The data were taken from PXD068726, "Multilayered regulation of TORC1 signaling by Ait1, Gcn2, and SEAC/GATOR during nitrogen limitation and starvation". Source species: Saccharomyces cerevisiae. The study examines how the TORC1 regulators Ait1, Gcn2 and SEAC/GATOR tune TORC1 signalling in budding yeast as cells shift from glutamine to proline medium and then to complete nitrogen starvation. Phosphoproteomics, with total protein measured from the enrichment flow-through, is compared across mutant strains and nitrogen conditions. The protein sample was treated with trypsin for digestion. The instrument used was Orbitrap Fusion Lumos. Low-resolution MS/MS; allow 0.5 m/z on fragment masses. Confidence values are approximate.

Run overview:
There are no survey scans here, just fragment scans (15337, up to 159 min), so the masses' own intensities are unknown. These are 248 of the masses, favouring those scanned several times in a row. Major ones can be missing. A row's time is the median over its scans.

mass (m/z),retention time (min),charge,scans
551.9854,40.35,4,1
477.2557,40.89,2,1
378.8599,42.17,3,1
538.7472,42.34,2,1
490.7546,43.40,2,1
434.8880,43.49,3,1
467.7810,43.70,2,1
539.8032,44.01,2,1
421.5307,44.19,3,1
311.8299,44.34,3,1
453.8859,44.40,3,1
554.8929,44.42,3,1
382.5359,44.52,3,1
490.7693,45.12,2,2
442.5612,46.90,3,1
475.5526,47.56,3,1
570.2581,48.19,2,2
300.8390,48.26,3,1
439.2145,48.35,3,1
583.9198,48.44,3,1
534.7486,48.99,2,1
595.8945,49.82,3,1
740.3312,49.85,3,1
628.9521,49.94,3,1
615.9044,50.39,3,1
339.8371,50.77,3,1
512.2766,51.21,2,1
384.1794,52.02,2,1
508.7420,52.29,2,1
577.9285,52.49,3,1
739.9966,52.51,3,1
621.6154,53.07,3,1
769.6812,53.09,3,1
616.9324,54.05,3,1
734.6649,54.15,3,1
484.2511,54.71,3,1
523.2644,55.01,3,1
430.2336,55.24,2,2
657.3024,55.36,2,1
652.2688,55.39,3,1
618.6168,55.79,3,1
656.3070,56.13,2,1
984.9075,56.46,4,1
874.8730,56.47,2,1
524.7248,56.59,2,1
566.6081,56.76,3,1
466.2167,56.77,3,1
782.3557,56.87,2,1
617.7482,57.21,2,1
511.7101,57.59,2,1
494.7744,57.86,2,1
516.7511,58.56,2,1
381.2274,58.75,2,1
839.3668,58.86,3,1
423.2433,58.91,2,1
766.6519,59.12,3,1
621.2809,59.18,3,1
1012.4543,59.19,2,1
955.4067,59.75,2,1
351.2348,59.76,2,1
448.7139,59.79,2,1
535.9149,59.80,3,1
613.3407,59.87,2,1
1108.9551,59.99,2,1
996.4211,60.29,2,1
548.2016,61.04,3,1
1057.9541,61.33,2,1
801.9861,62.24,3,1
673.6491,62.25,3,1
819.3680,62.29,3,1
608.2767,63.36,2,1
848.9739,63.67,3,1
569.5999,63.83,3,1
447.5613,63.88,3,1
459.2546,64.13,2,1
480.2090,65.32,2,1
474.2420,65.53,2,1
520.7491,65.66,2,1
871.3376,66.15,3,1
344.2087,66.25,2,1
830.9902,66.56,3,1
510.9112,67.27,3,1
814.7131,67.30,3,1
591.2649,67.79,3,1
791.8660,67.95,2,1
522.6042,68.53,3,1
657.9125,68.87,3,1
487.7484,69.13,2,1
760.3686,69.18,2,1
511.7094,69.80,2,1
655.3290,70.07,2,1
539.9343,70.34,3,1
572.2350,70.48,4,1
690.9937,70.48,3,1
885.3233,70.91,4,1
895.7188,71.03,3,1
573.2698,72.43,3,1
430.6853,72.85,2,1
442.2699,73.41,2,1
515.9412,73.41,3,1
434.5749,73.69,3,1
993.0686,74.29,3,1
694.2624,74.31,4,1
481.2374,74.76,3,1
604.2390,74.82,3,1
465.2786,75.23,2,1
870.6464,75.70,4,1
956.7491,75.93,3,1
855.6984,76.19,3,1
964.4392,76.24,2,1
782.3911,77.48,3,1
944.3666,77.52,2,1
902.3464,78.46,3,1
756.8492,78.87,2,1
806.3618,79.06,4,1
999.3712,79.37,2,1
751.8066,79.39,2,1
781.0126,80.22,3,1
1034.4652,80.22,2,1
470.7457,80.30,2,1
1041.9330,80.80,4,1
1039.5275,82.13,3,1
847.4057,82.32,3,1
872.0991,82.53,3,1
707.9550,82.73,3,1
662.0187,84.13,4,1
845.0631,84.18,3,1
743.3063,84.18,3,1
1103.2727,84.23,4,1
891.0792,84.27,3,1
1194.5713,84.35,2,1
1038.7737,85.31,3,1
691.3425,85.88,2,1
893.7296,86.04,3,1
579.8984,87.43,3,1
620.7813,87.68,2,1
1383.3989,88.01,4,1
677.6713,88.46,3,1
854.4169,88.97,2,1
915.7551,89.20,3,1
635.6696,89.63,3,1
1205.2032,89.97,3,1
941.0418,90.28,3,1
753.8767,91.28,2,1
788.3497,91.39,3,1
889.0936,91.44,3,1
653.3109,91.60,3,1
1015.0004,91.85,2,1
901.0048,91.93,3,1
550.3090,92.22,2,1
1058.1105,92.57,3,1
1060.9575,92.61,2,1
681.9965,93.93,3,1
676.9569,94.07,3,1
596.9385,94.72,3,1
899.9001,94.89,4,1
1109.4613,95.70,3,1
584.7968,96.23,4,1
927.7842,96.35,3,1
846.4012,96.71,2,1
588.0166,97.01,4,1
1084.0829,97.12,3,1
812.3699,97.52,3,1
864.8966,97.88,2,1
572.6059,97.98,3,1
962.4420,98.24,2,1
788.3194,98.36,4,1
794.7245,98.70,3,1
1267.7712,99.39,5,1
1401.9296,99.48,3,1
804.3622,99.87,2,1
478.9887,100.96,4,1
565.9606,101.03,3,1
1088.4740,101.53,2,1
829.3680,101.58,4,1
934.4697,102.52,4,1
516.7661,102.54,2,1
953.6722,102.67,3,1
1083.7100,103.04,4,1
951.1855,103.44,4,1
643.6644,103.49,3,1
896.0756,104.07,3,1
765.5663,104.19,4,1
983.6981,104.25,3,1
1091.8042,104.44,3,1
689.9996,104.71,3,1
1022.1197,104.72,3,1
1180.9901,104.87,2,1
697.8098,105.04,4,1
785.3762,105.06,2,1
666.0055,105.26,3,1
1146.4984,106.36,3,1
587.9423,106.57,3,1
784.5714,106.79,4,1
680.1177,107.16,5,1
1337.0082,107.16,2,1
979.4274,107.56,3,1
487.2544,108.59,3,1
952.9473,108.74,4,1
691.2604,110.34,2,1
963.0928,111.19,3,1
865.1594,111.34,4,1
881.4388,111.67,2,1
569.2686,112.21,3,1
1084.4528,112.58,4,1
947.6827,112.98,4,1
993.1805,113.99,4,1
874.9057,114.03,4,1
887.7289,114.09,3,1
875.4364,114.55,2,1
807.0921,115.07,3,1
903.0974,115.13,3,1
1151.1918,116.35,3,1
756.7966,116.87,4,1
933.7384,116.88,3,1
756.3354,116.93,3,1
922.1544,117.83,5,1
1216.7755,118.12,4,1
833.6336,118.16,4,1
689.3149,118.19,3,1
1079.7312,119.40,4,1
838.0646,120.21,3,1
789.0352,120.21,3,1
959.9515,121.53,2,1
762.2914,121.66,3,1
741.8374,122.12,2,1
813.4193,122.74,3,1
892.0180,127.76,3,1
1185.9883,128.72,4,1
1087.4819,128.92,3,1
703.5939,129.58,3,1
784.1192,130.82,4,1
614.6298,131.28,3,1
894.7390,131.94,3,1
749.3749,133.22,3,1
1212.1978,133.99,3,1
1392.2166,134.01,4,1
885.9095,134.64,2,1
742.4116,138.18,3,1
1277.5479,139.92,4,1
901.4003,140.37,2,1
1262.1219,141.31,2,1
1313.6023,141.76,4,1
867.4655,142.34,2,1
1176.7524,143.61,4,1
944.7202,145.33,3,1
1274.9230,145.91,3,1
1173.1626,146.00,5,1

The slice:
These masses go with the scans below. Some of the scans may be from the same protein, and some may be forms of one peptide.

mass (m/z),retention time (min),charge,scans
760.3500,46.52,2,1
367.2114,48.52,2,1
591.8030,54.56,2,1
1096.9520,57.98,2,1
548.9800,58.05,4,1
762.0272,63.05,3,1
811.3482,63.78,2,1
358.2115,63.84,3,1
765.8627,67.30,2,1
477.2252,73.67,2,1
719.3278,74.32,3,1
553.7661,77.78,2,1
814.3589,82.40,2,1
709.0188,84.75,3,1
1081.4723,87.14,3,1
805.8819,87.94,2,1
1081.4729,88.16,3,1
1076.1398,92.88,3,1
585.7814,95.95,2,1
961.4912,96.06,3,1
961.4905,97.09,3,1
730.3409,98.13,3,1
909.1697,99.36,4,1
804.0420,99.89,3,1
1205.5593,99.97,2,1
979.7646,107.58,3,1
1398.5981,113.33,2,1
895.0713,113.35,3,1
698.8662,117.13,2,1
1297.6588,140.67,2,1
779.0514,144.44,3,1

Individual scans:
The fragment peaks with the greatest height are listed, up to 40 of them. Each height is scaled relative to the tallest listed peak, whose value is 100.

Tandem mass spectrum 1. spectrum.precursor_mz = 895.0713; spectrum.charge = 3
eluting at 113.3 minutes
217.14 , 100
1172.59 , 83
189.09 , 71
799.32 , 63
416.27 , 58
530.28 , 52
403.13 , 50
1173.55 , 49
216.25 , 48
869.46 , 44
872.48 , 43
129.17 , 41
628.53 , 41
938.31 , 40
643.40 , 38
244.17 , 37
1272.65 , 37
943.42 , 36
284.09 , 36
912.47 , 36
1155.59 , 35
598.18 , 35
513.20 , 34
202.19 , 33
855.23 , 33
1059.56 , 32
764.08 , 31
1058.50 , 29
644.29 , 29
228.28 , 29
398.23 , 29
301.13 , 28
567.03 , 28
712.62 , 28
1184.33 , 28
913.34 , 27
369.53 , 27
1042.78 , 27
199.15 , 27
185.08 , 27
Candidate sequences: {"SEADPEGLSNSNIVNDADNINSIS[Phospho]K": "75%", "SEADPEGLSNSNIVNDADNINS[Phospho]ISK": "25%"}
Localization is not certain.
From: Inositol hexakisphosphate and diphosphoinositol-pentakisphosphate kinase (VIP1, Q06685)
Fragment assignments, taking the likeliest candidate:
- y1-H2O, 129.17
- a2, 189.09
- b2-H2O, 199.15
- y2-H3PO4, 216.25
- b2, 217.14
- b4, 403.13
- y4-H3PO4, 416.27
- y5-H3PO4, 530.28
- y5, 628.53
- y6-H3PO4, 643.40
- b8 or y14++, 799.32
- y7, 855.23
- y8-H3PO4, 872.48
- y10-H3PO4, 1058.50
- y11-H3PO4, 1172.59
- y11-H3PO4 isotope, 1173.55

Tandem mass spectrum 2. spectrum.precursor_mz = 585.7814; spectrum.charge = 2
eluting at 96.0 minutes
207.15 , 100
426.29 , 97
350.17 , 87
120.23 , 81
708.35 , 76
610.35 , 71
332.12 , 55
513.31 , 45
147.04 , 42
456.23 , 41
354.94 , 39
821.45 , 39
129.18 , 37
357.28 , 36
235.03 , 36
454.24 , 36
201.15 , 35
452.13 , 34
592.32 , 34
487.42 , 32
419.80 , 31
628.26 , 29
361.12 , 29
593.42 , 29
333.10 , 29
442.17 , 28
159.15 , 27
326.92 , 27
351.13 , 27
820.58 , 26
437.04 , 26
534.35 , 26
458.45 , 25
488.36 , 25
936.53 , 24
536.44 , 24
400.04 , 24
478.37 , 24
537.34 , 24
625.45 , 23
Candidate sequences: {"FSDLPSS[Phospho]PIK": "95%"}
From: DNA replication ATP-dependent helicase/nuclease DNA2 (DNA2, P38859)
Fragment assignments:
- y1-H2O, 129.18
- y1, 147.04
- a2, 207.15
- b2, 235.03
- b3-H2O, 332.12
- b3, 350.17
- b3 isotope, 351.13
- y6++, 354.94
- y3, 357.28
- y8-H3PO4++, 419.80
- y4-H3PO4, 426.29
- y5-H3PO4, 513.31
- y6-H3PO4, 610.35
- y6, 708.35
- y7, 821.45
- y8, 936.53

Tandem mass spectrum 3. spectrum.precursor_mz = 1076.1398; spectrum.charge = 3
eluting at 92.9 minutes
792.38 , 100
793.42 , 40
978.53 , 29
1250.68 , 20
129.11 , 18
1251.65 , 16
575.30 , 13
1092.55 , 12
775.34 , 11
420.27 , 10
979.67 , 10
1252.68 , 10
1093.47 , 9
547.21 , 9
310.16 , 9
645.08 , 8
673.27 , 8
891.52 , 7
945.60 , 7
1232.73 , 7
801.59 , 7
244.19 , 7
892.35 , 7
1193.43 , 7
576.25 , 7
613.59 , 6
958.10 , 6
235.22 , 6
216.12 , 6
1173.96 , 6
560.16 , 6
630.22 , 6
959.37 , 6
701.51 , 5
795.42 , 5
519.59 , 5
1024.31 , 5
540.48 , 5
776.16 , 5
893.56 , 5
Candidate sequences: {"TGS[Phospho]PHLPQGTMDAEQTNMGTNSVPTSSASSR": "75%", "T[Phospho]GSPHLPQGTMDAEQTNMGTNSVPTSSASSR": "15%"}
Localization is not certain.
From: Inositol hexakisphosphate and diphosphoinositol-pentakisphosphate kinase (VIP1, Q06685)
Fragment assignments, taking the likeliest candidate:
- y2-H2O, 244.19
- y4, 420.27
- y11++, 547.21
- b5, 560.16
- b6-H3PO4, 575.30
- b6, 673.27
- y8-NH3, 775.34
- y8-NH3 isotope, 776.16
- y8, 792.38
- y8 isotope, 793.42
- y9, 891.52
- y10, 978.53
- y10 isotope, 979.67
- y11, 1092.55
- y11 isotope, 1093.47
- y13-H2O, 1232.73
- y13, 1250.68
- y13 isotope, 1251.65

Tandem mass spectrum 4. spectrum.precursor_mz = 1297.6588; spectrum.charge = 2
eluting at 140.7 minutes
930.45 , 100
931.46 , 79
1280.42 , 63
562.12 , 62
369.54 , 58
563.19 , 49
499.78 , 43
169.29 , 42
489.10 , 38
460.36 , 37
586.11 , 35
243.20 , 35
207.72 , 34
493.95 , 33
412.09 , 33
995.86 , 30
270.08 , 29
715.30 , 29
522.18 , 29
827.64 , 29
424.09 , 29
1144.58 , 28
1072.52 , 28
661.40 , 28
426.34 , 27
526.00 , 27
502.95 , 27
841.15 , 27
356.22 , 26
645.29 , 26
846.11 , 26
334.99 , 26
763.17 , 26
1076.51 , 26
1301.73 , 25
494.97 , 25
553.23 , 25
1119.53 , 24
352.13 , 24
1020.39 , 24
Candidate sequences: {"S[Phospho]ASNQGAPFSPVNITLPTAVVQTSK": "55%", "SASNQGAPFS[Phospho]PVNITLPTAVVQTSK": "25%"}
Localization is not certain.
From: Suppressor of mar1-1 protein (SUM1, P46676), if the peptide is right
Fragment assignments, taking the likeliest candidate:
- y3, 334.99
- a4, 412.09
- y5, 562.12
- y6, 661.40
- y7-NH3, 715.30
- y9, 930.45
- y11, 1144.58

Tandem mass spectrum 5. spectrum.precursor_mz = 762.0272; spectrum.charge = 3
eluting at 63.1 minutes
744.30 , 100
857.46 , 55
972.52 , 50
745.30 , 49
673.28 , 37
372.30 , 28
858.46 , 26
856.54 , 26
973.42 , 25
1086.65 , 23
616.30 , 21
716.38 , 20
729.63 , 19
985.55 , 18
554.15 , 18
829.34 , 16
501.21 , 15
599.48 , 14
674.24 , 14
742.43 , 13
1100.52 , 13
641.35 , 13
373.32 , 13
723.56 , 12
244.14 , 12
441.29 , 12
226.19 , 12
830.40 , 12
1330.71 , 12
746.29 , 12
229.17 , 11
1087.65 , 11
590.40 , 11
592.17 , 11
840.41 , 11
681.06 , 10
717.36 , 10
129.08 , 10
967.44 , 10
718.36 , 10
Candidate sequences: {"RTAGDDGALDQTENTSIS[Phospho]PKK": "98%"}
From: Suppressor of mar1-1 protein (SUM1, P46676)
Fragment assignments:
- y1-H2O or a1, 129.08
- y3, 372.30
- y4-H3PO4, 441.29
- b5, 501.21
- b6, 616.30
- y6-H3PO4, 641.35
- b7, 673.28
- b7 isotope, 674.24
- a8, 716.38
- precursor-H3PO4+++, 729.63
- y7-H3PO4, 742.43
- b8, 744.30
- b8 isotope, 745.30
- y7, 840.41
- y8-H3PO4, 856.54
- b9, 857.46
- b9 isotope, 858.46
- b10, 972.52
- b10 isotope, 973.42
- y9-H3PO4, 985.55
- y10-H3PO4, 1086.65
- y10-H3PO4 isotope, 1087.65
- b11, 1100.52
- b13, 1330.71

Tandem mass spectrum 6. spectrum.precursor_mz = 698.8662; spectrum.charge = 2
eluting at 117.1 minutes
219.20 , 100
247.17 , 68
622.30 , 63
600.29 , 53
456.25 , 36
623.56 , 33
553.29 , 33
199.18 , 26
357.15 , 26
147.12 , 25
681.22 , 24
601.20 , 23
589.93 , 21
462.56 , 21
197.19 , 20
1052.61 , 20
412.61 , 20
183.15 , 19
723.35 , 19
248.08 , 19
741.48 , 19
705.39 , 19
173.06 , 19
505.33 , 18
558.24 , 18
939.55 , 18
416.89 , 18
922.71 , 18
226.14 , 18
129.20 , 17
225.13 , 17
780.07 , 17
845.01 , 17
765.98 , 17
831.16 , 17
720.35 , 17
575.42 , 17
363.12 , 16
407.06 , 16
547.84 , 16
Candidate sequences: {"FVISETPS[Phospho]PVLK": "95%"}
From: Transcriptional factor SWI5 (SWI5, P08153)
Fragment assignments:
- y1-H2O, 129.20
- y1, 147.12
- a2, 219.20
- b2, 247.17
- y4, 456.25
- b5-H2O, 558.24
- y6-H3PO4, 622.30
- y5, 623.56
- y6, 720.35
- y7-H3PO4, 723.35
- y9-H3PO4, 939.55
- y10-H3PO4, 1052.61

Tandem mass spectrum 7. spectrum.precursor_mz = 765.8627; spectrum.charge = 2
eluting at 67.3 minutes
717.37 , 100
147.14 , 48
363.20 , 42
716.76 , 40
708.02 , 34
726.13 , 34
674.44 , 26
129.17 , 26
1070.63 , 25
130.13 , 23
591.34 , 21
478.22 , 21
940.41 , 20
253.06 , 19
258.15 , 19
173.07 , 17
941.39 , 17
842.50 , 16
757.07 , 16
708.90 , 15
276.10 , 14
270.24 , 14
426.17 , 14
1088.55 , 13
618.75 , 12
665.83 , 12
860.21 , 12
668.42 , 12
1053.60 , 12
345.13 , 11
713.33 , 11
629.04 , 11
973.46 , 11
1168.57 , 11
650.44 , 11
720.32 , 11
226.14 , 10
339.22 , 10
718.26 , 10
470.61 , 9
Candidate sequences: {"IRS[Phospho]SSSLELDSEK": "45%", "IRSS[Phospho]SSLELDSEK": "25%", "IRSSS[Phospho]SLELDSEK": "20%", "IRSSSS[Phospho]LELDSEK": "10%"}
Localization is not certain.
From: Golgin IMH1 (IMH1, Q06704)
Fragment assignments, taking the likeliest candidate:
- y1-H2O, 129.17
- y1, 147.14
- b2-NH3, 253.06
- y2-H2O, 258.15
- b2, 270.24
- y2, 276.10
- b3-H3PO4, 339.22
- y3-H2O, 345.13
- y3, 363.20
- b4-H3PO4, 426.17
- y4, 478.22
- y5, 591.34
- b7-H3PO4, 713.33
- precursor-H3PO4++, 717.37
- y6, 720.32
- precursor-H2O++, 757.07
- b8-H3PO4, 842.50
- b8, 940.41
- b9, 1053.60
- b10-H3PO4, 1070.63
- b10, 1168.57

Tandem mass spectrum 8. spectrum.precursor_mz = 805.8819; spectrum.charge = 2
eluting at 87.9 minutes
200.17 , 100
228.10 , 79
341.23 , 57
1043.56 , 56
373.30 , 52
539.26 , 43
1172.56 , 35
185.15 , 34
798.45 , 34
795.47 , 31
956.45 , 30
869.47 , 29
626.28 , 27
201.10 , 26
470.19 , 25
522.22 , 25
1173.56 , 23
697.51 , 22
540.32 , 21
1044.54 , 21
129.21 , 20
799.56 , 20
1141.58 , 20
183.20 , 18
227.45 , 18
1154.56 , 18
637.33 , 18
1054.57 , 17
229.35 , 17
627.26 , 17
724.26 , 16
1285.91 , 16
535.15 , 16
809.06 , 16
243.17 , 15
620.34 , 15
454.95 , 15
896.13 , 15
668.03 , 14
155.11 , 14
Candidate sequences: {"NLLESSATASPS[Phospho]PTR": "98%"}
From: SNF1 protein kinase subunit beta-1 (SIP1, P32578)
Fragment assignments:
- a2, 200.17
- b2, 228.10
- b3, 341.23
- y3, 373.30
- b4, 470.19
- y4-H2O or y11-H3PO4++, 522.22
- b5-H2O or y5-H3PO4, 539.26
- y5-NH3, 620.34
- y6-H3PO4 or b6-H2O, 626.28
- y5, 637.33
- y7-H3PO4 or b7-H2O, 697.51
- y6, 724.26
- y7, 795.47
- y8-H3PO4, 798.45
- y8-H3PO4 isotope, 799.56
- y9-H3PO4 or b9-H2O, 869.47
- b10-H2O or y10-H3PO4, 956.45
- y11-H3PO4, 1043.56
- y11-H3PO4 isotope, 1044.54
- y10, 1054.57
- y11, 1141.58
- y12-H3PO4, 1172.56
- y12-H3PO4 isotope, 1173.56
- y13-H3PO4, 1285.91

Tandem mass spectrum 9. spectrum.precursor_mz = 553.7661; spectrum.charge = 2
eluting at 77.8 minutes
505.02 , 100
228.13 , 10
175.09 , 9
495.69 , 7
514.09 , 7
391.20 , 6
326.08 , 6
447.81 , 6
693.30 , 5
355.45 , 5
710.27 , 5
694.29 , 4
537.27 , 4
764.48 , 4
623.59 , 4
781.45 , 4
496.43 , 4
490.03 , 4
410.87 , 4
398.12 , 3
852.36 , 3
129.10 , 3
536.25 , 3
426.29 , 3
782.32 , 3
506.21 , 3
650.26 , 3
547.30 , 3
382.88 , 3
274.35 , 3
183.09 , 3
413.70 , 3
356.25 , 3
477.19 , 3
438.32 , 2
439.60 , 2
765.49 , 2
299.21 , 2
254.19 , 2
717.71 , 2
Candidate sequences: {"NSTDSPLMNK": "60%"}
From: Serine/threonine-protein kinase PKH2 (PKH2, Q12236), if the peptide is right
Fragment assignments:
- y1-H2O, 129.10
- b5 or y4, 505.02

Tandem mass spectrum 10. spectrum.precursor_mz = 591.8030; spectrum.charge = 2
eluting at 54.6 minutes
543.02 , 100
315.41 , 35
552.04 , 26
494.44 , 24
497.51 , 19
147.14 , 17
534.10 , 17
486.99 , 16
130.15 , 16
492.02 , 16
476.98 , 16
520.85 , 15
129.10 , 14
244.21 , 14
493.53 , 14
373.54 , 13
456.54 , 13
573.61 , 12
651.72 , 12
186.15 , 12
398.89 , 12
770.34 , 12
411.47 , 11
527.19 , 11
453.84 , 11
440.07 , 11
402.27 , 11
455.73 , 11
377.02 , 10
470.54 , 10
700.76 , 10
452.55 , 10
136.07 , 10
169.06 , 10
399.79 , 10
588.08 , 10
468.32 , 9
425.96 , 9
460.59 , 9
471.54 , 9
Candidate sequences: {"RS[Phospho]ASISVSPAK": "35%", "RSAS[Phospho]ISVSPAK": "30%", "RSASISVS[Phospho]PAK": "20%", "RSASIS[Phospho]VSPAK": "10%"}
Localization is not certain.
From: DNA replication ATP-dependent helicase/nuclease DNA2 (DNA2, P38859)
Fragment assignments, taking the likeliest candidate:
- a1 or y1-H2O, 129.10
- y1-NH3, 130.15
- y1, 147.14
- y3, 315.41
- b3-H2O, 377.02
- y4, 402.27
- precursor-H3PO4++, 543.02
- b8-H3PO4 or y8-H2O, 770.34

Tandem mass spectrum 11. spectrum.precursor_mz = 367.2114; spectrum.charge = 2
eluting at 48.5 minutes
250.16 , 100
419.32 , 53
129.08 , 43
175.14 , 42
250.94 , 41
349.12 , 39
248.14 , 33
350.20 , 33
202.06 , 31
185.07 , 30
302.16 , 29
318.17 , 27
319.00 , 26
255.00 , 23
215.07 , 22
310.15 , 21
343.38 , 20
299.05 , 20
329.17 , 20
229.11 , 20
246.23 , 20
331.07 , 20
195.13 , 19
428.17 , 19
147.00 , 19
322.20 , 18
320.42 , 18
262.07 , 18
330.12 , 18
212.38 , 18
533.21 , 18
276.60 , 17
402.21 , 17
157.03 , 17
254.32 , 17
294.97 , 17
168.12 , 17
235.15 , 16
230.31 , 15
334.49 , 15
Candidate sequences: {"SITLGDK": "35%", "SLTLGDK": "35%"}
These differ only by I and L, which have the same mass.
From: eIF-2-alpha kinase GCN2 (GCN2, P15442) (or a close relative), if the peptide is right
Fragment assignments, taking the likeliest candidate:
- y1-H2O, 129.08
- y1, 147.00
- y2, 262.07
- b3, 302.16
- y5, 533.21

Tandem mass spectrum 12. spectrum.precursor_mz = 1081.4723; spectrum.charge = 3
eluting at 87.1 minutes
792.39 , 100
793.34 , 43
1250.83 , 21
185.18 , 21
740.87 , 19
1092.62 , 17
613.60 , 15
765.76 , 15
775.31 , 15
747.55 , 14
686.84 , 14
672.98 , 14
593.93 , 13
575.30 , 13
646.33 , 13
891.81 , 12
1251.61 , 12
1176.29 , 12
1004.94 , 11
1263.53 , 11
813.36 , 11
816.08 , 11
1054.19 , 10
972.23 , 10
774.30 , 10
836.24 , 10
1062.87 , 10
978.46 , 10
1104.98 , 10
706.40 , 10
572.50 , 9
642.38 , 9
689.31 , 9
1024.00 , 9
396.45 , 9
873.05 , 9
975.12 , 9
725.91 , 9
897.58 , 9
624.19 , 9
Candidate sequences: {"TGS[Phospho]PHLPQGTMDAEQTNM[Oxidation]GTNSVPTSSASSR": "60%", "T[Phospho]GSPHLPQGTMDAEQTNM[Oxidation]GTNSVPTSSASSR": "20%", "T[Phospho]GSPHLPQGTM[Oxidation]DAEQTNMGTNSVPTSSASSR": "10%"}
Localization is not certain.
From: Inositol hexakisphosphate and diphosphoinositol-pentakisphosphate kinase (VIP1, Q06685)
Fragment assignments, taking the likeliest candidate:
- b6-H3PO4, 575.30
- y15-H2O++, 747.55
- y8-NH3, 775.31
- y8, 792.39
- y8 isotope, 793.34
- b15++, 816.08
- y10, 978.46
- y11, 1092.62
- y13, 1250.83

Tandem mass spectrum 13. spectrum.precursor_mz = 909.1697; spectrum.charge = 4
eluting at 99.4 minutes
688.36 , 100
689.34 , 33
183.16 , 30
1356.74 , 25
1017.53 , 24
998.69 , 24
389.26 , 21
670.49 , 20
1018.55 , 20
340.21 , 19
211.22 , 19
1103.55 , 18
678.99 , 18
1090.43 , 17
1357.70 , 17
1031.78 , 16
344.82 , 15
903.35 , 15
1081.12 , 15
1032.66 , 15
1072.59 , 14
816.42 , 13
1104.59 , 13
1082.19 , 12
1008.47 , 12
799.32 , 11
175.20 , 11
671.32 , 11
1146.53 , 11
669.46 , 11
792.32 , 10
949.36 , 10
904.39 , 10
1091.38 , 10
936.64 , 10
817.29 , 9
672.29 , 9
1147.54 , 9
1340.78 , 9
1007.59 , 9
Candidate sequences: {"ENAEYERKT[Phospho]PGDEETTTFVPLENSQPSDTIR": "40%", "ENAEYERKTPGDEET[Phospho]TTFVPLENSQPSDTIR": "15%", "ENAEYERKTPGDEETT[Phospho]TFVPLENSQPSDTIR": "15%", "ENAEYERKTPGDEETTT[Phospho]FVPLENSQPSDTIR": "15%"}
Localization is not certain.
From: Suppressor of mar1-1 protein (SUM1, P46676)
Fragment assignments, taking the likeliest candidate:
- y1, 175.20
- y6++, 344.82
- y3, 389.26
- y12++, 678.99
- y6, 688.36
- y6 isotope, 689.34
- y7-NH3, 799.32
- y7, 816.42
- y8 or y16++, 903.35
- b17-H2O++, 1007.59
- y9, 1017.53
- y9 isotope, 1018.55
- b18-H2O++, 1081.12
- b18++ or b19-H3PO4++, 1090.43
- b9-H3PO4, 1103.55
- b9-H3PO4 isotope, 1104.59
- y10, 1146.53
- y10 isotope, 1147.54
- y12, 1356.74
- y12 isotope, 1357.70

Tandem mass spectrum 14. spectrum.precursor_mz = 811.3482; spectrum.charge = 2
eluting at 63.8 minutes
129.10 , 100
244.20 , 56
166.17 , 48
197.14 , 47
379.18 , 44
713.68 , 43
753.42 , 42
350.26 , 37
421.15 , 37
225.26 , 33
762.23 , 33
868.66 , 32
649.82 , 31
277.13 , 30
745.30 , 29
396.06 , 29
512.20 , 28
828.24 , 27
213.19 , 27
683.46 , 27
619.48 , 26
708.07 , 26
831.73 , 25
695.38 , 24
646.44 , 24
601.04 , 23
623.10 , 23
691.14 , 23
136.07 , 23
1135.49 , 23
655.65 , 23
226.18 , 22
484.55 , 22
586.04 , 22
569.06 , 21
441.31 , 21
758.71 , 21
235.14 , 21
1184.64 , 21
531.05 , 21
Candidate sequences: {"KIEGGS[Phospho]TDIEST[Phospho]PK": "40%", "KIEGGST[Phospho]DIEST[Phospho]PK": "30%", "KIEGGS[Phospho]TDIES[Phospho]TPK": "5%", "KIEGGST[Phospho]DIES[Phospho]TPK": "5%"}
Localization is not certain.
From: Histone chaperone ASF1 (ASF1, P32447)
Fragment assignments, taking the likeliest candidate:
- y1-H2O, 129.10
- b2-NH3, 225.26
- y2, 244.20
- y4, 512.20
- y12++, 691.14
- b7, 753.42
- precursor-H3PO4++, 762.23

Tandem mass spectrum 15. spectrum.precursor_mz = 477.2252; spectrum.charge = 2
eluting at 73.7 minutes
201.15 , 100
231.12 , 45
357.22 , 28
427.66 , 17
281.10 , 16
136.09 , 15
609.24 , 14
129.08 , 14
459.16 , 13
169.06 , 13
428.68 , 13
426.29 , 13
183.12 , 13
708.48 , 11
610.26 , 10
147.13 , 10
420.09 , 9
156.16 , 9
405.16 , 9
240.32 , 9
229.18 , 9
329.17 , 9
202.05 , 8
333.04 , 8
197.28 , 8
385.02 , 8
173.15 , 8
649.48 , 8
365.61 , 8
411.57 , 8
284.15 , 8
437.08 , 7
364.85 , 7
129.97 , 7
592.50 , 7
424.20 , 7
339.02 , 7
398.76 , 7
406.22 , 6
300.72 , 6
Candidate sequences: no peptide assigned

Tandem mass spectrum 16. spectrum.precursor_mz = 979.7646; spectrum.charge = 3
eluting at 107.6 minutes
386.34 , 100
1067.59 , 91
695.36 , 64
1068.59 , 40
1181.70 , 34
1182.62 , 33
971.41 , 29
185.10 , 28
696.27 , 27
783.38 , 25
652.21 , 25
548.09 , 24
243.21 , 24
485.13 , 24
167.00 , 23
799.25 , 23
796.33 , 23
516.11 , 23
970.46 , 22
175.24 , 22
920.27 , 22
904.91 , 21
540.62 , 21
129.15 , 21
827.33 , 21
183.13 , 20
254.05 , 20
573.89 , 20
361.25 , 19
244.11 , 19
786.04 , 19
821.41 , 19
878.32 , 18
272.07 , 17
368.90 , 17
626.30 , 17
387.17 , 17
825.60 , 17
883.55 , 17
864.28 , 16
Candidate sequences: {"TTSAAEYS[Phospho]DDYEDVQNPSSTPIVPNR as its M+1 isotope": "30%", "TTSAAEY[Phospho]SDDYEDVQNPSSTPIVPNR as its M+1 isotope": "25%", "TTSAAEYSDDY[Phospho]EDVQNPSSTPIVPNR as its M+1 isotope": "15%", "TTS[Phospho]AAEYSDDYEDVQNPSSTPIVPNR as its M+1 isotope": "5%"}
Localization is not certain.
From: DNA replication ATP-dependent helicase/nuclease DNA2 (DNA2, P38859), if the peptide is right
Fragment assignments, taking the likeliest candidate:
- y1, 175.24
- b2-H2O, 185.10
- y4++, 243.21
- b3-H2O or y2-NH3, 272.07
- b4, 361.25
- y3, 386.34
- y3 isotope, 387.17
- y4, 485.13
- y6, 695.36
- y6 isotope, 696.27
- y7, 796.33
- y15++, 827.33
- b15++, 878.32
- y8, 883.55
- y9, 970.46
- y10, 1067.59
- y10 isotope, 1068.59
- y11, 1181.70

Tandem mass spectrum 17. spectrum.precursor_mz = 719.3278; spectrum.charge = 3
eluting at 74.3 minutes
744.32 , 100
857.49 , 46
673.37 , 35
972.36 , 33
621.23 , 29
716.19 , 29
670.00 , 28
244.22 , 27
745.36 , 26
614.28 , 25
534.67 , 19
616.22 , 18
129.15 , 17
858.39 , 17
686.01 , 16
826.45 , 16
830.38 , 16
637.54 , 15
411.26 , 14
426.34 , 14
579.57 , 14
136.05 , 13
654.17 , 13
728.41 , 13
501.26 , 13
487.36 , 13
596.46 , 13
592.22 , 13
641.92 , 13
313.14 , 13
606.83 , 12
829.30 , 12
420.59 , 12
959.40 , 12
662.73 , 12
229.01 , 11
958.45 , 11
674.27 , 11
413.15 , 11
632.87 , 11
Against scan 5, this peptide measures about 128.10 Da lighter. The peaks in common include scan 5's b5, b6, b7, b8 and b10. Shifted by that mass: scan 5's y3 to 244.22 (y2 here).
Candidate sequences: {"RTAGDDGALDQTENTSIS[Phospho]PK": "98%"}
From: Suppressor of mar1-1 protein (SUM1, P46676)
Fragment assignments:
- a1 or y1-H2O, 129.15
- y2, 244.22
- y3-H3PO4, 313.14
- y3, 411.26
- y4-H3PO4, 426.34
- b5, 501.26
- b6, 616.22
- b7, 673.37
- b7 isotope, 674.27
- y7-H3PO4, 728.41
- b8, 744.32
- b8 isotope, 745.36
- y7, 826.45
- b9 or y8-H3PO4, 857.49
- y9-H3PO4, 958.45
- b10, 972.36

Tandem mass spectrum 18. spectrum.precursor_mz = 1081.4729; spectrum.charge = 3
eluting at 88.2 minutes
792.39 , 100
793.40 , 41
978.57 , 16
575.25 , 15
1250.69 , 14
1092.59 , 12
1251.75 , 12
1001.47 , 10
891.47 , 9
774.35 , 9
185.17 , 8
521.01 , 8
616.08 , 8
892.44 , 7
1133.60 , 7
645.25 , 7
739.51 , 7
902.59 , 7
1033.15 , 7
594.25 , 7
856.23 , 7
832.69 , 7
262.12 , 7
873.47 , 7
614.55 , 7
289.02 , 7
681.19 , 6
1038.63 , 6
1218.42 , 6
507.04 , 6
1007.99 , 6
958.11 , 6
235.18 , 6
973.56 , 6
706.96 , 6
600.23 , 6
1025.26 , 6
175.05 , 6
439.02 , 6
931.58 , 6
Candidate sequences: {"TGS[Phospho]PHLPQGTM[Oxidation]DAEQTNMGTNSVPTSSASSR": "50%", "T[Phospho]GSPHLPQGTM[Oxidation]DAEQTNMGTNSVPTSSASSR": "15%", "TGSPHLPQGTM[Oxidation]DAEQT[Phospho]NMGTNSVPTSSASSR": "15%", "TGSPHLPQGTMDAEQT[Phospho]NM[Oxidation]GTNSVPTSSASSR": "10%"}
Localization is not certain.
From: Inositol hexakisphosphate and diphosphoinositol-pentakisphosphate kinase (VIP1, Q06685)
Fragment assignments, taking the likeliest candidate:
- y2, 262.12
- b6-H3PO4, 575.25
- y6, 594.25
- a6, 645.25
- y15-H2O++, 739.51
- y8-H2O, 774.35
- y8, 792.39
- y8 isotope, 793.40
- y9-H2O, 873.47
- y9, 891.47
- b17++, 931.58
- y10, 978.57
- y11, 1092.59
- y13, 1250.69
- y13 isotope, 1251.75

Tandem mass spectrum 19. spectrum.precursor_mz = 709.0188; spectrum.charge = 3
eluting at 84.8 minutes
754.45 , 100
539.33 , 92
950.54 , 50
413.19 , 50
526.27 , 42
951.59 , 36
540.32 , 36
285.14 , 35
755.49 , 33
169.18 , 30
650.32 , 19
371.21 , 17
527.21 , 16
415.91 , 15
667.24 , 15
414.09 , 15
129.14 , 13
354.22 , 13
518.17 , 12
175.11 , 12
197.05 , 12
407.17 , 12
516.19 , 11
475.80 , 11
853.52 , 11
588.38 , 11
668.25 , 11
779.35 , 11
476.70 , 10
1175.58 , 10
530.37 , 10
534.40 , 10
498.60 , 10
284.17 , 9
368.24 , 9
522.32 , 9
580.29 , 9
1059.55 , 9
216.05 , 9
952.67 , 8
Candidate sequences: {"FHQIPSS[Phospho]PSNPVSQPAPVR": "60%", "FHQIPS[Phospho]SPSNPVSQPAPVR": "30%", "FHQIPSSPS[Phospho]NPVSQPAPVR": "10%"}
Localization is not certain.
From: Suppressor of mar1-1 protein (SUM1, P46676)
Fragment assignments, taking the likeliest candidate:
- y1, 175.11
- b2, 285.14
- y3-NH3, 354.22
- y3, 371.21
- b3, 413.19
- b3 isotope, 414.09
- y9++, 475.80
- y5-NH3 or b9-H2O++, 522.32
- b4, 526.27
- b4 isotope, 527.21
- y5, 539.33
- y5 isotope, 540.32
- b10++, 588.38
- y6-NH3, 650.32
- y6, 667.24
- y7, 754.45
- y7 isotope, 755.49
- b7-H3PO4, 779.35
- y8, 853.52
- y9, 950.54
- y9 isotope, 951.59
- b10, 1175.58

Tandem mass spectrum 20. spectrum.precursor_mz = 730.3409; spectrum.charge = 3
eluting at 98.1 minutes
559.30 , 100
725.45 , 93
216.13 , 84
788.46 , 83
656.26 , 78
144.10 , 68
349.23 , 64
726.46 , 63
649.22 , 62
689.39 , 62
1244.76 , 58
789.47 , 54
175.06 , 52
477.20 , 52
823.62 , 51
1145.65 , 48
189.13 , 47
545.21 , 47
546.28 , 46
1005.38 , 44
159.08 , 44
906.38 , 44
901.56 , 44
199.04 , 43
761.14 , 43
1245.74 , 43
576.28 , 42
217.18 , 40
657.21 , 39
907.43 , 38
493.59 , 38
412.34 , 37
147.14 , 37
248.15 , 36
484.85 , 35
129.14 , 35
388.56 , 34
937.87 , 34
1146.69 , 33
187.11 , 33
Candidate sequences: {"DTNNDNNNHLTIPS[Phospho]PITTK": "95%"}
From: Transcriptional activator POG1 (POG1, P40473)
Fragment assignments:
- y1-H2O, 129.14
- y1, 147.14
- a2, 189.13
- y2, 248.15
- y3, 349.23
- y5, 559.30
- y10++, 576.28
- y7-H3PO4, 725.45
- b7, 788.46
- b7 isotope, 789.47
- y7, 823.62

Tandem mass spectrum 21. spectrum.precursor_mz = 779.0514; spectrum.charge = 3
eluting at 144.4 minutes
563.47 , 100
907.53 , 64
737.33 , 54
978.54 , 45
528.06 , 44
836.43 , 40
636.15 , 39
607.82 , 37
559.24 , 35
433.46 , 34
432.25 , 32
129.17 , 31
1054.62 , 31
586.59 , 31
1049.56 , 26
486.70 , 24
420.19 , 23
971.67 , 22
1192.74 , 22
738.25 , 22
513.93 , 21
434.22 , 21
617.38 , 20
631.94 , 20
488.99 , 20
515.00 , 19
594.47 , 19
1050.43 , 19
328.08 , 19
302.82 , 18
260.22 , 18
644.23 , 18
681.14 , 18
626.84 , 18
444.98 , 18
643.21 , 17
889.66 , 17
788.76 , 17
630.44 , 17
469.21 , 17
Candidate sequences: {"LPPVSS[Phospho]PAAATAAAAAAVTSEMNR as its M+1 isotope": "55%", "LPPVS[Phospho]SPAAATAAAAAAVTSEMNR as its M+1 isotope": "30%"}
Localization is not certain.
From: Suppressor of mar1-1 protein (SUM1, P46676)
Fragment assignments, taking the likeliest candidate:
- y3, 420.19
- b13-H3PO4++, 559.24
- b12-H2O++ or b6-H3PO4, 563.47
- b14-H3PO4++, 594.47
- b13++, 607.82
- y13++, 631.94
- y5, 636.15
- b14++ or b6-H2O, 643.21
- y6, 737.33
- y6 isotope, 738.25
- y17++, 788.76
- y7, 836.43
- y8, 907.53
- y9, 978.54
- y10, 1049.56
- y10 isotope, 1050.43

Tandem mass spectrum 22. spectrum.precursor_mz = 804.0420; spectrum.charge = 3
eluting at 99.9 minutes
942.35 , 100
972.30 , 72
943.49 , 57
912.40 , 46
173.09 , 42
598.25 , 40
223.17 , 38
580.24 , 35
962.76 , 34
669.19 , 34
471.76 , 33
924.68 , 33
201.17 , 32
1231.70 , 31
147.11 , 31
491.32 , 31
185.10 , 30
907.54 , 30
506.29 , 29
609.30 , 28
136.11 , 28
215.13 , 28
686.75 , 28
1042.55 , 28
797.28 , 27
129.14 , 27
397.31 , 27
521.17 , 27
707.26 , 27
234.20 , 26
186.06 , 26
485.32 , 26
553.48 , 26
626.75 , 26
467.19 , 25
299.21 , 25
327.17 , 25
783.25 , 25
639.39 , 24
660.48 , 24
Candidate sequences: {"SGSIGT[Phospho]LANANIDSSPANNSNPTK": "30%", "SGSIGTLANANIDSS[Phospho]PANNSNPTK": "30%", "S[Phospho]GSIGTLANANIDSSPANNSNPTK": "20%", "SGS[Phospho]IGTLANANIDSSPANNSNPTK": "10%"}
Localization is not certain.
From: Golgin IMH1 (IMH1, Q06704)
Fragment assignments, taking the likeliest candidate:
- y1-H2O, 129.14
- y1, 147.11
- y3++ or b4++, 173.09
- b4-H2O or y3-H2O, 327.17
- y9++, 471.76
- b6-H3PO4, 485.32
- b7-H3PO4, 598.25
- y6, 660.48
- b16++ or b9-H3PO4, 783.25
- y9, 942.35
- y9 isotope, 943.49
- y12, 1231.70

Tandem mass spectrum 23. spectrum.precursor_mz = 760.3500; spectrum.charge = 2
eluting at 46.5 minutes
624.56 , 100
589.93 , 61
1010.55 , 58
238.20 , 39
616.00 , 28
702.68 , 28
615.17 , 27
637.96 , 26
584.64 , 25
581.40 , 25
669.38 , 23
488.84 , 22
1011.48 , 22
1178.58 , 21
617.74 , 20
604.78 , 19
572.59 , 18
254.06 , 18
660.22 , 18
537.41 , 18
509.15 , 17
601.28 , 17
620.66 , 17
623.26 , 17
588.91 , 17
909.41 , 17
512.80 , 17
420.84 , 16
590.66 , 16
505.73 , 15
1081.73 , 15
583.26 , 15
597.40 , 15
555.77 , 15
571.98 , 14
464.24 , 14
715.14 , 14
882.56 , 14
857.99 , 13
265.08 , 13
Candidate sequences: {"SSS[Phospho]PATTSRPGTYK": "80%", "S[Phospho]SSPATTSRPGTYK": "10%"}
Localization is not certain.
From: Serine/threonine-protein kinase PKH2 (PKH2, Q12236)
Fragment assignments, taking the likeliest candidate:
- y9++, 505.73
- a6, 583.26
- y11++, 589.93
- y12-H3PO4++, 624.56
- y8, 909.41
- y9, 1010.55
- y10, 1081.73
- y11, 1178.58

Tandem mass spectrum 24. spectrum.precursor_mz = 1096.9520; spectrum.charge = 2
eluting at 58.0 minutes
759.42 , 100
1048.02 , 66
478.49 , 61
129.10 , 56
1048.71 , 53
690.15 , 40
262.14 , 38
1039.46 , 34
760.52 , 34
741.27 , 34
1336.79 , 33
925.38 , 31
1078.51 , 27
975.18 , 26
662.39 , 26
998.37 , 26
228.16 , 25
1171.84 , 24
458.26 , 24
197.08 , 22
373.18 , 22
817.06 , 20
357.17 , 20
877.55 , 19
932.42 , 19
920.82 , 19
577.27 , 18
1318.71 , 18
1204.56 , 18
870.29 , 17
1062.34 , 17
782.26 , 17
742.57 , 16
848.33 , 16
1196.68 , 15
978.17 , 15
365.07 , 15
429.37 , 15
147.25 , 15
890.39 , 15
Candidate sequences: {"KVEFTKDDDEEPS[Phospho]DSEDK": "95%"}
From: Cerevisin (PRB1, P09232)
Fragment assignments:
- y1-H2O, 129.10
- y1, 147.25
- b2, 228.16
- y2, 262.14
- b3, 357.17
- y3-H2O, 373.18
- y4, 478.49
- a5, 577.27
- y6-H3PO4, 662.39
- y7-H3PO4, 759.42
- y7-H3PO4 isotope, 760.52
- b7, 848.33
- b17-H3PO4++, 975.18
- precursor-H3PO4++, 1048.02
- b9, 1078.51
- b11-H2O, 1318.71
- b11, 1336.79

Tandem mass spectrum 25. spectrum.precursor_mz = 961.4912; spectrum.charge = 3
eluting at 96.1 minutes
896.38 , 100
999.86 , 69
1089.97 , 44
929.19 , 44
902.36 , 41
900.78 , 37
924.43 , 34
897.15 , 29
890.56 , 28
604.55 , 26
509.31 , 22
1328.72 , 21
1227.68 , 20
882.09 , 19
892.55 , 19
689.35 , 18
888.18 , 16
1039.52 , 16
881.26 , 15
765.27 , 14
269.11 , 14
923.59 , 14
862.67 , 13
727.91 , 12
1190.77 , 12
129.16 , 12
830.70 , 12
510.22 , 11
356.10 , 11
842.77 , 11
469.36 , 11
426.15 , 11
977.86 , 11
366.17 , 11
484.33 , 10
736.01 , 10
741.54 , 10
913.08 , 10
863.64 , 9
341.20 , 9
Candidate sequences: {"TPART[Phospho]PT[Phospho]PTPPVVAEPAISPRPVSQR": "50%", "TPART[Phospho]PTPT[Phospho]PPVVAEPAISPRPVSQR": "15%", "TPARTPT[Phospho]PT[Phospho]PPVVAEPAISPRPVSQR": "5%", "T[Phospho]PARTPT[Phospho]PTPPVVAEPAISPRPVSQR": "5%"}
Localization is not certain.
From: Protein SLA2 (SLA2, P33338), if the peptide is right
Fragment assignments, taking the likeliest candidate:
- b4, 426.15
- b5-H3PO4, 509.31
- y11++, 604.55
- y17++, 900.78
- precursor-H3PO4+++, 929.19
- y19++, 999.86
- y9, 1039.52
- y20++, 1089.97
- y11-NH3, 1190.77

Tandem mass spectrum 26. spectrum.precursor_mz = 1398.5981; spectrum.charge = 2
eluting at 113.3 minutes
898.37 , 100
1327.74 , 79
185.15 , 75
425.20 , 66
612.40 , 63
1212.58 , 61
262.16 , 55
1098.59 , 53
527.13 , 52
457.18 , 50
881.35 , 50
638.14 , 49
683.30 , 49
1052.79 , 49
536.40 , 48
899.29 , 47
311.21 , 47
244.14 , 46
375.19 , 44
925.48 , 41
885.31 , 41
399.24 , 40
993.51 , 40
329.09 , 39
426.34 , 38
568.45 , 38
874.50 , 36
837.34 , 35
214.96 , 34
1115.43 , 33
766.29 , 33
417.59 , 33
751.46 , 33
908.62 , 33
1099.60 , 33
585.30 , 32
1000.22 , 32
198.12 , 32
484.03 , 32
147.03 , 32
Candidate sequences: {"GGITTGDIS[Phospho]EEETVDNSINTEEYDK": "45%", "GGITTGDISEEET[Phospho]VDNSINTEEYDK": "20%", "GGITT[Phospho]GDISEEETVDNSINTEEYDK": "15%", "GGIT[Phospho]TGDISEEETVDNSINTEEYDK": "10%"}
Localization is not certain.
From: Golgin IMH1 (IMH1, Q06704)
Fragment assignments, taking the likeliest candidate:
- y1, 147.03
- y2, 262.16
- b4-H2O, 311.21
- b4, 329.09
- y3, 425.20
- y5, 683.30
- y7, 898.37
- y7 isotope, 899.29
- y9, 1098.59
- y9 isotope, 1099.60
- y10, 1212.58

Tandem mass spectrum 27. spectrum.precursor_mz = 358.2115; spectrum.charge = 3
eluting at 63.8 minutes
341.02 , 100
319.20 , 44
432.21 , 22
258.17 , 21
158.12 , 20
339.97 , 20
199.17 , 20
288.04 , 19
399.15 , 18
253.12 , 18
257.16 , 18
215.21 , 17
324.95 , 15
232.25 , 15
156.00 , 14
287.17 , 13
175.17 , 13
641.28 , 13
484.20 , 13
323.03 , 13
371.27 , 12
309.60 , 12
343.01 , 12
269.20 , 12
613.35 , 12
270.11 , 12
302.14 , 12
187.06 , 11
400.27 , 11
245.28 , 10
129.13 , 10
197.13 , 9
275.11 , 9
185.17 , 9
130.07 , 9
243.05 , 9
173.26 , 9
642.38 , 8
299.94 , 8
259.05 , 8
Candidate sequences: {"LRELELSGR": "95%"}
From: Adenylosuccinate synthetase (ADE12, P80210)
Fragment assignments:
- y1-NH3, 158.12
- y1, 175.17
- y2, 232.25
- b2-NH3, 253.12
- y3-NH3, 302.14
- y3, 319.20
- a3, 371.27
- b3, 399.15
- y4, 432.21
- b5, 641.28

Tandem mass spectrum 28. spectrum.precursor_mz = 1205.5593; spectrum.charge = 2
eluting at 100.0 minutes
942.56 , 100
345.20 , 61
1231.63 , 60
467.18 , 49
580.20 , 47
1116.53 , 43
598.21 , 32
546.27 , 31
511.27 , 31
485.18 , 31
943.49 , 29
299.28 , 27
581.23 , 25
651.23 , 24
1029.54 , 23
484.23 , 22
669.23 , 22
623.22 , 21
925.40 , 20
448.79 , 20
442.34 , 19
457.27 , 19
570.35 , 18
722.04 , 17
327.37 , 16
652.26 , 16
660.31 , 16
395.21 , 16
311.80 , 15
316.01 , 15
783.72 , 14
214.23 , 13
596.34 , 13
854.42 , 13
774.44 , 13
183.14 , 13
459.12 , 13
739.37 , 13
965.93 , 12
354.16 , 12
Candidate sequences: {"SGS[Phospho]IGTLANANIDSSPANNSNPTK": "45%", "S[Phospho]GSIGTLANANIDSSPANNSNPTK": "30%", "SGSIGT[Phospho]LANANIDSSPANNSNPTK": "25%"}
Localization is not certain.
From: Golgin IMH1 (IMH1, Q06704)
Fragment assignments, taking the likeliest candidate:
- b3-H3PO4, 214.23
- y3, 345.20
- y4-NH3, 442.34
- b6-H3PO4, 485.18
- y5, 546.27
- b7-H3PO4, 598.21
- y6, 660.31
- b8-H3PO4, 669.23
- a8, 739.37
- y7, 774.44
- b10-H3PO4, 854.42
- y9-NH3, 925.40
- y9, 942.56
- y9 isotope, 943.49
- y10, 1029.54
- y11, 1116.53
- y12, 1231.63

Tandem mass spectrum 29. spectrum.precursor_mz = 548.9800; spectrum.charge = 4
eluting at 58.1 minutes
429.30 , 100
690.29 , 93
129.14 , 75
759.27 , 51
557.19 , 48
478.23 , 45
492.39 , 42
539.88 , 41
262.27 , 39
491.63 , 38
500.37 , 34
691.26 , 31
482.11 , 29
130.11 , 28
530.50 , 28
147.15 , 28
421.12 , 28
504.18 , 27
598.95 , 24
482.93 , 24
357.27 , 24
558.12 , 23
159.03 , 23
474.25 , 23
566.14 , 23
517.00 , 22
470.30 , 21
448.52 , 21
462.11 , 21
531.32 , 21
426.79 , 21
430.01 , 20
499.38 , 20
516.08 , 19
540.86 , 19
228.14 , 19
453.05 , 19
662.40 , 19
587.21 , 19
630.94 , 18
The same neutral mass as scan 24, at another charge and at about the same time. Shared peaks include scan 24's b2, b3, y1, y2 and y4.
Candidate sequences: {"KVEFTKDDDEEPS[Phospho]DSEDK": "85%", "KVEFTKDDDEEPSDS[Phospho]EDK": "15%"}
Localization is not certain.
From: Cerevisin (PRB1, P09232)
Fragment assignments, taking the likeliest candidate:
- y1-H2O, 129.14
- y1, 147.15
- b2, 228.14
- y2, 262.27
- b3, 357.27
- y7++, 429.30
- y4, 478.23
- b4, 504.18
- b9++, 539.88
- y7-H3PO4, 759.27

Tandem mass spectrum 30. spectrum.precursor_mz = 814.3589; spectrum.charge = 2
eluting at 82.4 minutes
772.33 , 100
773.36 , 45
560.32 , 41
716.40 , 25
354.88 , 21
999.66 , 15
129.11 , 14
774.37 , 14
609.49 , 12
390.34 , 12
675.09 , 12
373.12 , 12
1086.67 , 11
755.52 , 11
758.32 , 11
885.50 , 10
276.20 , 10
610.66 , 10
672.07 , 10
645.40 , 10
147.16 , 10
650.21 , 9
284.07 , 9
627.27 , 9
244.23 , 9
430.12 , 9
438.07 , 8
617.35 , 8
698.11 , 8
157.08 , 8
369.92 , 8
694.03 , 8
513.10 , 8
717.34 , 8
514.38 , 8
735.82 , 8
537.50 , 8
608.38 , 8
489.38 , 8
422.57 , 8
Candidate sequences: {"S[Phospho]SESASNIPDAVNTR": "50%", "SS[Phospho]ESASNIPDAVNTR": "35%", "SSES[Phospho]ASNIPDAVNTR": "10%"}
Localization is not certain.
From: Protein PXR1 (PXR1, P53335)
Fragment assignments, taking the likeliest candidate:
- b2-H3PO4 or y1-H2O, 157.08
- y2, 276.20
- b4-H3PO4, 373.12
- y3, 390.34
- y4, 489.38
- a5, 514.38
- y5, 560.32
- b7-H3PO4, 645.40
- b8-H3PO4, 758.32
- y7, 772.33
- y7 isotope, 773.36
- y8, 885.50
- y9, 999.66
- y10, 1086.67

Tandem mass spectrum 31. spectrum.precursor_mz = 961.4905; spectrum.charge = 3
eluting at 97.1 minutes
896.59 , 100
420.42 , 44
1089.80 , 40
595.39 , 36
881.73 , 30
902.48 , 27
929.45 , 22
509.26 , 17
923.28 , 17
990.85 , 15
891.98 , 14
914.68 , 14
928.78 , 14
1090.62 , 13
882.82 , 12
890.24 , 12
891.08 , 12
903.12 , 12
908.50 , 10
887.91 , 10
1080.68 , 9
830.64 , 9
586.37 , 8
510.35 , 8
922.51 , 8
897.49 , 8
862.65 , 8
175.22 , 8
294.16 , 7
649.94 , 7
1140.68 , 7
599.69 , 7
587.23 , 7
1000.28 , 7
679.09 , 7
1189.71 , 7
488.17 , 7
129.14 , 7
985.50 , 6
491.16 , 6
Candidate sequences: {"TPART[Phospho]PTPTPPVVAEPAIS[Phospho]PRPVSQR": "40%", "T[Phospho]PARTPTPTPPVVAEPAIS[Phospho]PRPVSQR": "30%", "TPARTPT[Phospho]PTPPVVAEPAIS[Phospho]PRPVSQR": "15%", "TPARTPTPT[Phospho]PPVVAEPAIS[Phospho]PRPVSQR": "5%"}
Localization is not certain.
From: Protein SLA2 (SLA2, P33338)
Fragment assignments, taking the likeliest candidate:
- y1, 175.22
- y7++, 420.42
- b5-H3PO4, 509.26
- y5, 586.37
- y16+++ or y11-H3PO4++, 595.39
- b18-H3PO4++, 890.24
- y16++, 891.98
- b8, 902.48
- y8-H3PO4, 908.50
- precursor-H3PO4+++, 928.78
- b9-H2O, 985.50
- y19-H3PO4++ or y18++, 990.85
- y21-H3PO4++ or y20++, 1089.80
- y11-H3PO4, 1189.71

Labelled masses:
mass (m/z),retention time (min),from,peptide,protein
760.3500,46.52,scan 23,SSS[Phospho]PATTSRPGTYK (site uncertain),PKH2
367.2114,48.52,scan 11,SITLGDK (only a guess),"GCN2 (or a close relative), if the peptide is right"
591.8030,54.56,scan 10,RS[Phospho]ASISVSPAK (site uncertain),DNA2
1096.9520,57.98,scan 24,KVEFTKDDDEEPS[Phospho]DSEDK,PRB1
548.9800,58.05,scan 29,KVEFTKDDDEEPS[Phospho]DSEDK (site uncertain),PRB1
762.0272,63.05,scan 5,RTAGDDGALDQTENTSIS[Phospho]PKK,SUM1
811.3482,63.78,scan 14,KIEGGS[Phospho]TDIEST[Phospho]PK (site uncertain),ASF1
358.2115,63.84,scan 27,LRELELSGR,ADE12
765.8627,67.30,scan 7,IRS[Phospho]SSSLELDSEK (site uncertain),IMH1
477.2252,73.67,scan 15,unassigned,-
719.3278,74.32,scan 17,RTAGDDGALDQTENTSIS[Phospho]PK,SUM1
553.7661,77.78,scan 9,NSTDSPLMNK (uncertain),"PKH2, if the peptide is right"
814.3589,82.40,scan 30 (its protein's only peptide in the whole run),S[Phospho]SESASNIPDAVNTR (site uncertain),PXR1 (rests on one peptide)
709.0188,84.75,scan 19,FHQIPSS[Phospho]PSNPVSQPAPVR (site uncertain),SUM1
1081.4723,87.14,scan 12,TGS[Phospho]PHLPQGTMDAEQTNM[Oxidation]GTNSVPTSSASSR (site uncertain),VIP1
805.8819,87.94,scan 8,NLLESSATASPS[Phospho]PTR,SIP1
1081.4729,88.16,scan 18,TGS[Phospho]PHLPQGTM[Oxidation]DAEQTNMGTNSVPTSSASSR (site uncertain),VIP1
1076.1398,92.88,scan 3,TGS[Phospho]PHLPQGTMDAEQTNMGTNSVPTSSASSR (site uncertain),VIP1
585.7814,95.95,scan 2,FSDLPSS[Phospho]PIK,DNA2
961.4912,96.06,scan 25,TPART[Phospho]PT[Phospho]PTPPVVAEPAISPRPVSQR (uncertain),"SLA2, if the peptide is right"
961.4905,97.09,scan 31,TPART[Phospho]PTPTPPVVAEPAIS[Phospho]PRPVSQR (site uncertain),SLA2
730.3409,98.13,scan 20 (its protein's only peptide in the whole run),DTNNDNNNHLTIPS[Phospho]PITTK,POG1 (rests on one peptide)
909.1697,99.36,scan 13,ENAEYERKT[Phospho]PGDEETTTFVPLENSQPSDTIR (site uncertain),SUM1
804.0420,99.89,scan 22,SGSIGT[Phospho]LANANIDSSPANNSNPTK (site uncertain),IMH1
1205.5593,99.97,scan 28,SGS[Phospho]IGTLANANIDSSPANNSNPTK (site uncertain),IMH1
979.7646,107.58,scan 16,TTSAAEYS[Phospho]DDYEDVQNPSSTPIVPNR as its M+1 isotope (only a guess),"DNA2, if the peptide is right"
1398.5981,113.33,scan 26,GGITTGDIS[Phospho]EEETVDNSINTEEYDK (site uncertain),IMH1
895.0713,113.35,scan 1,SEADPEGLSNSNIVNDADNINSIS[Phospho]K (site uncertain),VIP1
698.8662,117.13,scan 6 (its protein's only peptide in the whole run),FVISETPS[Phospho]PVLK,SWI5 (rests on one peptide)
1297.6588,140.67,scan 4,S[Phospho]ASNQGAPFSPVNITLPTAVVQTSK (uncertain),"SUM1, if the peptide is right"
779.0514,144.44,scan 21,LPPVSS[Phospho]PAAATAAAAAAVTSEMNR as its M+1 isotope (site uncertain),SUM1

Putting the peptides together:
- Scans 1, 3, 12 and 18: 2 peptides of Inositol hexakisphosphate and diphosphoinositol-pentakisphosphate kinase (VIP1, Q06685). These scans cover residues 118-173 of its 1146 residues.
- Scans 2 and 10: 2 peptides of DNA replication ATP-dependent helicase/nuclease DNA2 (DNA2, P38859). These scans cover residues 10-20 and 231-240 of its 1522 residues. Scan 16 may belong here too.
- Scans 5, 13, 17, 19 and 21: 5 peptides of Suppressor of mar1-1 protein (SUM1, P46676). These scans cover residues 373-391, 507-530, 689-719 and 721-741 of its 1062 residues. Scan 4 may belong here too.
- Scans 7, 22, 26 and 28: 3 peptides of Golgin IMH1 (IMH1, Q06704). These scans cover residues 300-324, 825-848 and 852-864 of its 911 residues.